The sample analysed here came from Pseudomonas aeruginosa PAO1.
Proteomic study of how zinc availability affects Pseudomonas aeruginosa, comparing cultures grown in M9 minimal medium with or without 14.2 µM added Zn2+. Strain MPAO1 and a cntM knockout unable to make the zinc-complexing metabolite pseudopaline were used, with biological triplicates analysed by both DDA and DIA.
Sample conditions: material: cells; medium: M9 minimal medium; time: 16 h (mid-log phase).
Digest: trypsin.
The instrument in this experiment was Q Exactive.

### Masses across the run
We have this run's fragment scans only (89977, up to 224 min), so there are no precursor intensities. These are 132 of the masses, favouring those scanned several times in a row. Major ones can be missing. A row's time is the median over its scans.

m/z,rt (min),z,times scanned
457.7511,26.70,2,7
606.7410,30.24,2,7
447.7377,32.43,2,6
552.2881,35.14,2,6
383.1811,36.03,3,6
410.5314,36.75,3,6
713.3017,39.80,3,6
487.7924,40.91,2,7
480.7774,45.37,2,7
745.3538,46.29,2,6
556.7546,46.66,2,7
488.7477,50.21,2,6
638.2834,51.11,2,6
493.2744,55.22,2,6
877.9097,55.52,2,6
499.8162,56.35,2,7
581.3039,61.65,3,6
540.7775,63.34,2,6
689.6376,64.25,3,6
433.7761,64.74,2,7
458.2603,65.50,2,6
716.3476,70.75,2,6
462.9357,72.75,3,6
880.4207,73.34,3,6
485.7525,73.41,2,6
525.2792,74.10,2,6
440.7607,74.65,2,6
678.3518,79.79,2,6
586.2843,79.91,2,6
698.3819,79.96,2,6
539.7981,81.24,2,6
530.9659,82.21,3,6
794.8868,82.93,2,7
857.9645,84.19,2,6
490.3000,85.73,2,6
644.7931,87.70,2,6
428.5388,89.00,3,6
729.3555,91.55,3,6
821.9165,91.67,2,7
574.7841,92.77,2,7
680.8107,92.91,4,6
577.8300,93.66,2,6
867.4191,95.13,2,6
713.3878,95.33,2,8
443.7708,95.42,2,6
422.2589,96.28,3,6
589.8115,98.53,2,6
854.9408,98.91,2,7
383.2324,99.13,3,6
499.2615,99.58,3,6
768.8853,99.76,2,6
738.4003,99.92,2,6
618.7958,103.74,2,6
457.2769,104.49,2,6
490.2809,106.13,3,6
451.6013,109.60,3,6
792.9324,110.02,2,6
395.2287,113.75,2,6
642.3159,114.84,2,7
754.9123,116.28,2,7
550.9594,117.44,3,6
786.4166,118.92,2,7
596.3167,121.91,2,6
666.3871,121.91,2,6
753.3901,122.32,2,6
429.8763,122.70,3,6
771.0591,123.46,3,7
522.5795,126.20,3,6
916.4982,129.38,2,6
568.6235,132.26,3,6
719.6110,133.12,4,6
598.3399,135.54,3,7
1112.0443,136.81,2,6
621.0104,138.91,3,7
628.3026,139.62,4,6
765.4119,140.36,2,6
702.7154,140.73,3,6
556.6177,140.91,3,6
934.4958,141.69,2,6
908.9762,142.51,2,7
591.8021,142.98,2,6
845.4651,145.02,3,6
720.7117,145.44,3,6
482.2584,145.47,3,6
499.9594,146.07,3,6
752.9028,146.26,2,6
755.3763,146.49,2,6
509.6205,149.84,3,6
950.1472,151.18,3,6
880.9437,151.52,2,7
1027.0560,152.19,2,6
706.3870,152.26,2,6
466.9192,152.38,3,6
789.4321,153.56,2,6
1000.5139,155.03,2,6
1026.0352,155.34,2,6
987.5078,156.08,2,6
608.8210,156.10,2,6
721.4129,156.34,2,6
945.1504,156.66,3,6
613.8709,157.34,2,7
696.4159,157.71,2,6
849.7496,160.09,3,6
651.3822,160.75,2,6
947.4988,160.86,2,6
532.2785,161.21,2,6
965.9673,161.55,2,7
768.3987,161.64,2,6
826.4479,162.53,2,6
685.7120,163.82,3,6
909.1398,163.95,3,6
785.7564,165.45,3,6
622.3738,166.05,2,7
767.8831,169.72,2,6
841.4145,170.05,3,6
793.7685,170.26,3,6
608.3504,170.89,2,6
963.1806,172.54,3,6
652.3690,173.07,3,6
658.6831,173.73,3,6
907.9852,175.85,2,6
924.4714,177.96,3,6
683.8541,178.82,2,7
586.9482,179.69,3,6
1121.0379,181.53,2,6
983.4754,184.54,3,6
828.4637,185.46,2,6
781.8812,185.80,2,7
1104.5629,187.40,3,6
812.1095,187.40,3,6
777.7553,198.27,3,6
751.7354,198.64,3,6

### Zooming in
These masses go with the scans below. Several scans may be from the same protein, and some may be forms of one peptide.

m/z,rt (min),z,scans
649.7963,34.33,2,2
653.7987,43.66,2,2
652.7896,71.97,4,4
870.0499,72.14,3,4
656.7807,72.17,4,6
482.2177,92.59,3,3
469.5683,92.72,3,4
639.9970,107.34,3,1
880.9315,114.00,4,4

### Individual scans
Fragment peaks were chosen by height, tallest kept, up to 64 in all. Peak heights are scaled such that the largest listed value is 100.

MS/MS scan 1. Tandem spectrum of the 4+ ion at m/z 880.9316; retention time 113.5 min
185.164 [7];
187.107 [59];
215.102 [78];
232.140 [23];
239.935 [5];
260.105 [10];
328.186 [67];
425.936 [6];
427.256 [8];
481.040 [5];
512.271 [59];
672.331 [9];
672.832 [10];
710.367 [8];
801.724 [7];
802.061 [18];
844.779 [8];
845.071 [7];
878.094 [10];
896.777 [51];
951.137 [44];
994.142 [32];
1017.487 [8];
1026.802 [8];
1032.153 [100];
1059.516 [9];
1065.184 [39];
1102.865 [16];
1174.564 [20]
Assignment: DVLVNEYGVEGGRVNAVGYGESRPVADNATAEGR (fairly confident)
Protein: Outer membrane porin F (oprF, P13794)
Annotated peaks: 232.14 [y2 +GR], 672.33 [y13^2], 1017.49 [y20^2], 801.72 [y24^3], 951.14 [y28^3], 994.14 [y29^3 +E], 1032.15 [y30^3 +N], 1065.18 [y31^3 +V], 1102.87 [y32^3 +L], 215.10 [b2 +DV], 328.19 [b3 +L], 427.26 [b4 +V], 896.78 [b26^3], 187.11 [a2], 672.83 [y13^2+i], 802.06 [y24^3+i]

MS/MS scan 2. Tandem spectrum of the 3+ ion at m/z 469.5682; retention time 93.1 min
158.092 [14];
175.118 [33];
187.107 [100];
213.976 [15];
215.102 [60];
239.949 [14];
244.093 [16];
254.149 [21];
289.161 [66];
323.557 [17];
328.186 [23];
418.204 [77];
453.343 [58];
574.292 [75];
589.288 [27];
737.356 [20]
Assignment: DVLVNEYGVEGGR (confident)
Protein: Outer membrane porin F (oprF, P13794)
Annotated peaks: 175.12 [y1 +R], 289.16 [y3 +GG], 418.20 [y4 +E], 574.29 [y6 +GV], 737.36 [y7 +Y], 215.10 [b2 +DV], 328.19 [b3 +L], 158.09 [y1-NH3], 187.11 [a2], 244.09 [internal-NE]

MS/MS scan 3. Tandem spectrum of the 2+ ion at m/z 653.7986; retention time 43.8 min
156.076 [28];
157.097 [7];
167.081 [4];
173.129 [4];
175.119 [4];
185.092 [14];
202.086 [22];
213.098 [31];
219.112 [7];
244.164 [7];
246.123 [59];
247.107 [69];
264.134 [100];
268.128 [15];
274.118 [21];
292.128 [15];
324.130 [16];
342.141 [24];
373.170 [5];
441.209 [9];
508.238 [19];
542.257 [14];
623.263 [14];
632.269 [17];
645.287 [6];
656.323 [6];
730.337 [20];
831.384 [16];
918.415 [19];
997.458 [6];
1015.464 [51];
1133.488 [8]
Assignment: QYPSTSTTVEGH (confident)
Protein: Outer membrane porin F (oprF, P13794)
Annotated peaks: 156.08 [y1 +H], 213.10 [y2 +G], 342.14 [y3 +E], 441.21 [y4 +V], 542.26 [y5 +T], 730.34 [y7 +ST], 831.38 [y8 +T], 918.42 [y9 +S], 1015.46 [y10 +P], 508.24 [y10^2], 292.13 [b2 +QY], 324.13 [y3-H2O], 997.46 [y10-H2O], 274.12 [b2-H2O], 264.13 [a2], 645.29 [prec-NH3^2], 157.10 [internal-PS-CO], 167.08 [internal-PS-H2O], 185.09 [internal-PS], 373.17 [internal-PSTS]

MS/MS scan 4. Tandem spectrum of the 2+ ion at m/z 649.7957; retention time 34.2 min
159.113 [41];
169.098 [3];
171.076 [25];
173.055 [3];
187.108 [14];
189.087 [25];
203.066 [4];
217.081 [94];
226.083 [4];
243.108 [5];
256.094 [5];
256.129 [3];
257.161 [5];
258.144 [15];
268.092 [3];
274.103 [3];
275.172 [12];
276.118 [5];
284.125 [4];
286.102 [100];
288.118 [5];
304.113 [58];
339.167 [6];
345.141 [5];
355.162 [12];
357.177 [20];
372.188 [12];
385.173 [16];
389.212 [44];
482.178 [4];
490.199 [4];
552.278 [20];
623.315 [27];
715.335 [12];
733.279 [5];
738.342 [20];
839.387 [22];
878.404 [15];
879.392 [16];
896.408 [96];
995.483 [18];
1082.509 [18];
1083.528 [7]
Assignment: TDSVGTDAYNQK (confident)
Protein: Outer membrane porin F (oprF, P13794)
Annotated peaks: 275.17 [y2 +QK], 389.21 [y3 +N], 552.28 [y4 +Y], 623.32 [y5 +A], 738.34 [y6 +D], 839.39 [y7 +T], 896.41 [y8 +G], 995.48 [y9 +V], 1082.51 [y10 +S], 217.08 [b2 +TD], 304.11 [b3 +S], 257.16 [y2-H2O], 258.14 [y2-NH3], 372.19 [y3-NH3], 878.40 [y8-H2O], 879.39 [y8-NH3], 286.10 [b3-H2O], 385.17 [b4-H2O], 189.09 [a2], 276.12 [a3], 159.11 [internal-SV-CO], 169.10 [internal-SV-H2O], 187.11 [internal-SV], 203.07 [internal-DS], 243.11 [internal-NQ], 256.09 [internal-GTD-H2O], 274.10 [internal-GTD], 288.12 [internal-TDA], 345.14 [internal-GTDA]

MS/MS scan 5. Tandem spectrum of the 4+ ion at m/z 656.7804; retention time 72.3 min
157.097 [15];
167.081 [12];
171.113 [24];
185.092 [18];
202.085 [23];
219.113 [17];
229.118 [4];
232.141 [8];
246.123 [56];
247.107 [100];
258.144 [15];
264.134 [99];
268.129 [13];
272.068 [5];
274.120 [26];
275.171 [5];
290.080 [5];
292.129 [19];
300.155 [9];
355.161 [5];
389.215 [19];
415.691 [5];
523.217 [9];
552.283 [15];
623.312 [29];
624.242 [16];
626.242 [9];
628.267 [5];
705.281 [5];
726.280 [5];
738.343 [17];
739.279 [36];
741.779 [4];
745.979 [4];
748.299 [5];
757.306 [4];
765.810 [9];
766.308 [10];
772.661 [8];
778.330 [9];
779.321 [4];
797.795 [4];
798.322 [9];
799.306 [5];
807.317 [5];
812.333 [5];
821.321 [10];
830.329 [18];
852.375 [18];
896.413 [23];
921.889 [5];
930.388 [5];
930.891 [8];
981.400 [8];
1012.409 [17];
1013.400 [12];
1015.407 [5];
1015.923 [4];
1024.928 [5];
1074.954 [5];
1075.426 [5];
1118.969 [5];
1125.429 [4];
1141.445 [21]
Relative to scan 4, this peptide measures about 1325.52 Da heavier. Recurring here: scan 4's y2, y3, y4, y5, y6 and y8.
Assignment: QYPSTSTTVEGHTDSVGTDAYNQK with a calcium ion in place of two protons (+37.947 Da); the site is not settled (fairly confident)
Protein: Outer membrane porin F (oprF, P13794)
Annotated peaks: 275.17 [y2 +QK], 389.22 [y3 +N], 552.28 [y4 +Y], 623.31 [y5 +A], 738.34 [y6 +D], 896.41 [y8 +GT], 765.81 [y14^2], 830.33 [y15^2 +E], 930.39 [y17^2 +TV], 1074.95 [y20^2 +TST], 745.98 [y21^3 +S], 778.33 [y22^3 +P], 292.13 [b2 +QY], 258.14 [y2-NH3], 268.13 [y4-NH3^2], 757.31 [y14-NH3^2], 821.32 [y15-H2O^2], 921.89 [y17-NH3^2], 1015.92 [y19-NH3^2], 274.12 [b2-H2O], 264.13 [a2], 766.31 [y14^2+i], 930.89 [y17^2+i]

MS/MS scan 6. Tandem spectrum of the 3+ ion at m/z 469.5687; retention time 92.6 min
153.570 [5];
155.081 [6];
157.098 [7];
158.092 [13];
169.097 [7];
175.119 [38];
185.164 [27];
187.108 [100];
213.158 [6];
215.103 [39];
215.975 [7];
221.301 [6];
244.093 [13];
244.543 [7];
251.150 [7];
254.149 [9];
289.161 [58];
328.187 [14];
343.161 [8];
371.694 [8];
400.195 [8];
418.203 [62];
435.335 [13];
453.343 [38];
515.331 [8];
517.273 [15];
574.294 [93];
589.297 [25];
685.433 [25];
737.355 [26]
Same precursor as scan 2. The peaks in common include scan 2's b2, b3, y1, y3, y4, y6 and y7.
Assignment: DVLVNEYGVEGGR (confident)
Protein: Outer membrane porin F (oprF, P13794)
Annotated peaks: 175.12 [y1 +R], 289.16 [y3 +GG], 418.20 [y4 +E], 517.27 [y5 +V], 574.29 [y6 +G], 737.36 [y7 +Y], 215.10 [b2 +DV], 328.19 [b3 +L], 158.09 [y1-NH3], 400.20 [y4-H2O], 187.11 [a2], 157.10 [internal-GV], 185.16 [internal-VL-CO], 213.16 [internal-VL], 244.09 [internal-NE], 343.16 [internal-VNE]

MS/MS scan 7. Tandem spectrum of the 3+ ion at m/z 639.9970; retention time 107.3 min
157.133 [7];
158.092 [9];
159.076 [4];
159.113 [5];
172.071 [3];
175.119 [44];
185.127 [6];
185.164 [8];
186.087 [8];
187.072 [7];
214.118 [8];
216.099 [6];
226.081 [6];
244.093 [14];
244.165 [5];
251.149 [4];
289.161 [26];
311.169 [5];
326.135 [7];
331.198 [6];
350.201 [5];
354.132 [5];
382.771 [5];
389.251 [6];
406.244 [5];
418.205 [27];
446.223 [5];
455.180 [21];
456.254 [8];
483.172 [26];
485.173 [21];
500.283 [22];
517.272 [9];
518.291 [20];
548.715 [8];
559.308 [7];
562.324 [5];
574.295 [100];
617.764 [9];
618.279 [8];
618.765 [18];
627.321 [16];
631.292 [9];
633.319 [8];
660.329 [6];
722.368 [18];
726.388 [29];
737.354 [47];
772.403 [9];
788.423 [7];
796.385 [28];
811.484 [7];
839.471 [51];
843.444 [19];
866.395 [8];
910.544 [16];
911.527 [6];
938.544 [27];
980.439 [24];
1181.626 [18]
Compared with scan 6, the neutral mass is about 511.28 Da heavier. Shared peaks include scan 6's y1, y3, y4, y5, y6 and y7. Shifted by that mass: that scan's b2 to 726.39 (b7 here), b3 to 839.47 (b8 here).
Assignment: ANAVRDVLVNEYGVEGGR (confident)
Protein: Outer membrane porin F (oprF, P13794)
Annotated peaks: 175.12 [y1 +R], 289.16 [y3 +GG], 418.21 [y4 +E], 517.27 [y5 +V], 574.30 [y6 +G], 737.35 [y7 +Y], 866.40 [y8 +E], 980.44 [y9 +N], 186.09 [b2 +AN], 627.32 [b6], 726.39 [b7 +V], 839.47 [b8 +L], 938.54 [b9 +V], 1181.63 [b11 +NE], 158.09 [a2], 910.54 [a9], 214.12 [internal-VN], 216.10 [internal-NE-CO], 226.08 [internal-NE-H2O], 244.09 [internal-NE]
Probable second peptide in the scan: GESVLHDVSNC(cam)YIDSPK (3+, m/z 640.63): 187.07 [b2], 244.17 [y2], 331.20 [y3], 446.22 [y4], 559.31 [y5], 722.37 [y6]

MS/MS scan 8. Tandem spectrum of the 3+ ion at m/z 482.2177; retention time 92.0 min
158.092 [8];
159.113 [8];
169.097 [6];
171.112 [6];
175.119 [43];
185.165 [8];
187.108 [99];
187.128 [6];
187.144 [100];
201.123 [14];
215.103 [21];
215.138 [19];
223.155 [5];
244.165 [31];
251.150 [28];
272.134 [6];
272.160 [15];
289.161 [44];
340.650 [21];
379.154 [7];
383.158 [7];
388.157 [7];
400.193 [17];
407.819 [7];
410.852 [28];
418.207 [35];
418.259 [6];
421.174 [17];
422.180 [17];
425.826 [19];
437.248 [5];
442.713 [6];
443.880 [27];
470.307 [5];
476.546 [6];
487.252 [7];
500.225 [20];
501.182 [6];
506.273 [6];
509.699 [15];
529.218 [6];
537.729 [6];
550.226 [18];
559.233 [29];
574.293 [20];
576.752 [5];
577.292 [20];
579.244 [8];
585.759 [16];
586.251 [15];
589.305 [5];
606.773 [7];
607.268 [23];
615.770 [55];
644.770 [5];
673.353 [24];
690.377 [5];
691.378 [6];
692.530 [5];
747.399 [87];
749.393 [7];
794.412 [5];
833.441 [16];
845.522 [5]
Compared with scan 6, the neutral mass is about 37.95 Da heavier. Recurring here: that scan's b2, y1, y3, y4 and y6.
Assignment: DVLVNEYGVEGGR and a calcium ion in place of two protons (+37.947 Da), position not fixed by the fragments (fairly confident)
Protein: Outer membrane porin F (oprF, P13794)
Annotated peaks: 175.12 [y1 +R], 289.16 [y3 +GG], 418.21 [y4 +E], 574.29 [y6 +GV], 509.70 [y9^2 +NE(ca)Y], 559.23 [y10^2 +V], 615.77 [y11^2 +L], 410.85 [y11^3], 215.10 [b2 +DV], 158.09 [y1-NH3], 272.13 [y3-NH3], 400.19 [y4-H2O], 501.18 [y9-NH3^2], 550.23 [y10-H2O^2], 606.77 [y11-H2O^2], 607.27 [y11-NH3^2], 187.11 [a2], 476.55 [prec-NH3^3]

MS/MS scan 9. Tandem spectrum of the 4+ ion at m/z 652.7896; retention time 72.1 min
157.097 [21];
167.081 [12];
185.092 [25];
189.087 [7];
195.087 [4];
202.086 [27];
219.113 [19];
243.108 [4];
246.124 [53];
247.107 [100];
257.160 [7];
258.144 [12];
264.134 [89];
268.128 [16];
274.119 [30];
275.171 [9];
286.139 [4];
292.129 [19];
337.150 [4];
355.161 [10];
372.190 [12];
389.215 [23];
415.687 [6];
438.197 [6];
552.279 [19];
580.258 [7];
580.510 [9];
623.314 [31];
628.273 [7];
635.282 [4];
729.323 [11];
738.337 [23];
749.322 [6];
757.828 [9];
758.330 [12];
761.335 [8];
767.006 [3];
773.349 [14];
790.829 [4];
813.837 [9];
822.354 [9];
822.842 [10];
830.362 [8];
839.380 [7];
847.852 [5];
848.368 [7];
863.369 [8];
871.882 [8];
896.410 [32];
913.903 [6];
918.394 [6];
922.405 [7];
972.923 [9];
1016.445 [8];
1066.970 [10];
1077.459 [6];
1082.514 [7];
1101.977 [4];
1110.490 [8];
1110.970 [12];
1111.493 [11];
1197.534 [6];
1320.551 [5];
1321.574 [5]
Against scan 5, the neutral mass is about 15.96 Da lighter. Recurring here: scan 5's b2, y2, y3, y4, y5, y6 and y8. Shifted by that mass, divided by the ion's charge: scan 5's y14^2 to 757.83, y15^2 to 822.35, y17^2 to 922.41, y20^2 to 1066.97.
Assignment: QYPSTSTTVEGHTDSVGTDAYNQK, carrying a sodium ion in place of a proton (+21.982 Da) at an undetermined site (fairly confident)
Protein: Outer membrane porin F (oprF, P13794)
Annotated peaks: 275.17 [y2 +QK], 389.22 [y3 +N], 552.28 [y4 +Y], 623.31 [y5 +A], 738.34 [y6 +D], 839.38 [y7 +T], 896.41 [y8 +G], 1082.51 [y10 +SV], 1320.55 [y12 +TD(na)], 729.32 [y13^2 +H], 757.83 [y14^2 +G], 822.35 [y15^2 +E], 871.88 [y16^2 +V], 922.41 [y17^2 +T], 972.92 [y18^2 +T], 1016.45 [y19^2 +S], 1066.97 [y20^2 +T], 292.13 [b2 +QY], 1110.49 [b21^2], 257.16 [y2-H2O], 258.14 [y2-NH3], 372.19 [y3-NH3], 268.13 [y4-NH3^2], 749.32 [y14-NH3^2], 813.84 [y15-NH3^2], 863.37 [y16-NH3^2], 913.90 [y17-NH3^2], 274.12 [b2-H2O], 848.37 [b8-H2O], 1077.46 [b10-NH3], 847.85 [b16-H2O^2], 264.13 [a2], 157.10 [internal-VG], 167.08 [internal-PS-H2O], 185.09 [internal-PS], 189.09 [internal-ST], 195.09 [internal-GH], 243.11 [internal-NQ], 286.14 [internal-PST], 758.33 [y14^2+i]

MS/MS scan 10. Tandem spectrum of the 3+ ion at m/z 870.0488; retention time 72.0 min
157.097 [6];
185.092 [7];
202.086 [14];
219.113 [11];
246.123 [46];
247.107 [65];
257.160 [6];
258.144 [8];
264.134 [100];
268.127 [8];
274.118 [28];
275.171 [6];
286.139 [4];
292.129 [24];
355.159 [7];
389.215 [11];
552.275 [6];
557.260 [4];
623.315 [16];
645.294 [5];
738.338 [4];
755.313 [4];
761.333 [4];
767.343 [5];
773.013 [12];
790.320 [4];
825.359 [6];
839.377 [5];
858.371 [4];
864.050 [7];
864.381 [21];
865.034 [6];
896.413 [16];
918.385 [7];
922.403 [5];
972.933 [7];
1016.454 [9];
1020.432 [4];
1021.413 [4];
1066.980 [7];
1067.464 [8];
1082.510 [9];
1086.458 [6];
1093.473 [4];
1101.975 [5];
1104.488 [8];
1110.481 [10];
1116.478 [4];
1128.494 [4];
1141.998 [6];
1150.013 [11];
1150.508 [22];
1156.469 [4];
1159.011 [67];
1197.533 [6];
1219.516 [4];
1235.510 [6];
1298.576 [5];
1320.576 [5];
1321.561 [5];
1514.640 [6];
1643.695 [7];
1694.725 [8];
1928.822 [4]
The same neutral mass as scan 9, at another charge and at about the same time. The peaks in common include that scan's y7, y8, y10, y12, y17^2, y18^2, y19^2 and y20^2.
Assignment: QYPSTSTTVEGHTDSVGTDAYNQK with a sodium ion in place of a proton (+21.982 Da); the site is not settled (fairly confident)
Protein: Outer membrane porin F (oprF, P13794)
Annotated peaks: 275.17 [y2 +QK], 389.22 [y3 +N], 552.28 [y4 +Y], 623.32 [y5 +A], 738.34 [y6 +D], 839.38 [y7 +T], 896.41 [y8 +G], 1082.51 [y10 +SV], 1219.52 [y11 +D(na)], 1320.58 [y12 +T], 1514.64 [y14 +GH], 1643.70 [y15 +E], 922.40 [y17^2 +TV], 972.93 [y18^2 +T], 1016.45 [y19^2 +S], 1066.98 [y20^2 +T], 1159.01 [y22^2 +PS], 773.01 [y22^3], 292.13 [b2 +QY], 1110.48 [b21^2], 257.16 [y2-H2O], 258.14 [y2-NH3], 268.13 [y4-NH3^2], 1150.01 [y22-H2O^2], 1150.51 [y22-NH3^2], 274.12 [b2-H2O], 755.31 [b14-NH3^2], 1694.73 [b16-H2O], 1020.43 [b20-NH3^2], 1101.98 [b21-NH3^2], 264.13 [a2], 864.05 [prec-H2O^3], 864.38 [prec-NH3^3], 157.10 [internal-VG], 185.09 [internal-PS], 286.14 [internal-PST]

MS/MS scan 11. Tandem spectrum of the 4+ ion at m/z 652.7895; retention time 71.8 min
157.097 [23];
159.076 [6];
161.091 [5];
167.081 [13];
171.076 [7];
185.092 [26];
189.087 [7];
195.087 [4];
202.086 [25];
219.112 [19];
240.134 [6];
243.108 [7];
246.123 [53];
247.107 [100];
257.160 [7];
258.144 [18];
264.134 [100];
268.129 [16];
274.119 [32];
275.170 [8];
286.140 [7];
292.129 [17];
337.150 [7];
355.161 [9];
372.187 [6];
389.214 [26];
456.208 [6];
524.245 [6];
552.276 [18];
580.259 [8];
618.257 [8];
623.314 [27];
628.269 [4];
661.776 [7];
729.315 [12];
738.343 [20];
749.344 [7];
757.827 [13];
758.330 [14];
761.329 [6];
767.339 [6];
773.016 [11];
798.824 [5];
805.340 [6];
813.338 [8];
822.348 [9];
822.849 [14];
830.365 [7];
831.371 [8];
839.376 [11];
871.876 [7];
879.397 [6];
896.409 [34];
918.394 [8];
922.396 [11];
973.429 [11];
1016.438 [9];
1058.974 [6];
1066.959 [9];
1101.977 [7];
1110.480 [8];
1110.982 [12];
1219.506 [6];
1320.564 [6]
The same precursor as scan 9 and at about the same time. Shared peaks include that scan's y12, y13^2, y14^2, y15^2, y16^2, y17^2, y19^2 and y20^2.
Assignment: QYPSTSTTVEGHTDSVGTDAYNQK and a sodium ion in place of a proton (+21.982 Da), position not fixed by the fragments (fairly confident)
Protein: Outer membrane porin F (oprF, P13794)
Annotated peaks: 275.17 [y2 +QK], 389.21 [y3 +N], 552.28 [y4 +Y], 623.31 [y5 +A], 738.34 [y6 +D], 839.38 [y7 +T], 896.41 [y8 +G], 1219.51 [y11 +D(na)SV], 1320.56 [y12 +T], 729.32 [y13^2 +H], 757.83 [y14^2 +G], 822.35 [y15^2 +E], 871.88 [y16^2 +V], 922.40 [y17^2 +T], 1016.44 [y19^2 +ST], 1066.96 [y20^2 +T], 773.02 [y22^3 +PS], 292.13 [b2 +QY], 1110.48 [b21^2], 257.16 [y2-H2O], 258.14 [y2-NH3], 372.19 [y3-NH3], 268.13 [y4-NH3^2], 879.40 [y8-NH3], 813.34 [y15-H2O^2], 274.12 [b2-H2O], 798.82 [b15-NH3^2], 264.13 [a2], 157.10 [internal-VG], 159.08 [internal-GT], 161.09 [internal-ST-CO], 167.08 [internal-PS-H2O], 171.08 [internal-ST-H2O], 185.09 [internal-PS], 189.09 [internal-ST], 195.09 [internal-GH], 243.11 [internal-NQ], 286.14 [internal-PST], 758.33 [y14^2+i], 822.85 [y15^2+i], 1110.98 [b21^2+i]

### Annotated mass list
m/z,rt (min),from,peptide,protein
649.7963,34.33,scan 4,TDSVGTDAYNQK,oprF
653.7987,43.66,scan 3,QYPSTSTTVEGH,oprF
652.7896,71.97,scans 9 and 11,"QYPSTSTTVEGHTDSVGTDAYNQK, carrying a sodium ion in place of a proton (+21.982 Da) at an undetermined site",oprF
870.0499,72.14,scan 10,"QYPSTSTTVEGHTDSVGTDAYNQK and a sodium ion in place of a proton (+21.982 Da), position not fixed by the fragments",oprF
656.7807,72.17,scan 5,"QYPSTSTTVEGHTDSVGTDAYNQK and a calcium ion in place of two protons (+37.947 Da), position not fixed by the fragments",oprF
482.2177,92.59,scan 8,"DVLVNEYGVEGGR, carrying a calcium ion in place of two protons (+37.947 Da) at an undetermined site",oprF
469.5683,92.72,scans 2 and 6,DVLVNEYGVEGGR,oprF
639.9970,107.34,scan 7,ANAVRDVLVNEYGVEGGR,oprF
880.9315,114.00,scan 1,DVLVNEYGVEGGRVNAVGYGESRPVADNATAEGR,oprF

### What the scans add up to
- Scans 1, 2, 3, 4, 5, 6, 7, 8, 9, 10 and 11: 6 peptides of Outer membrane porin F (oprF, P13794). These scans cover residues 268-291 and 297-335 of its 350 residues.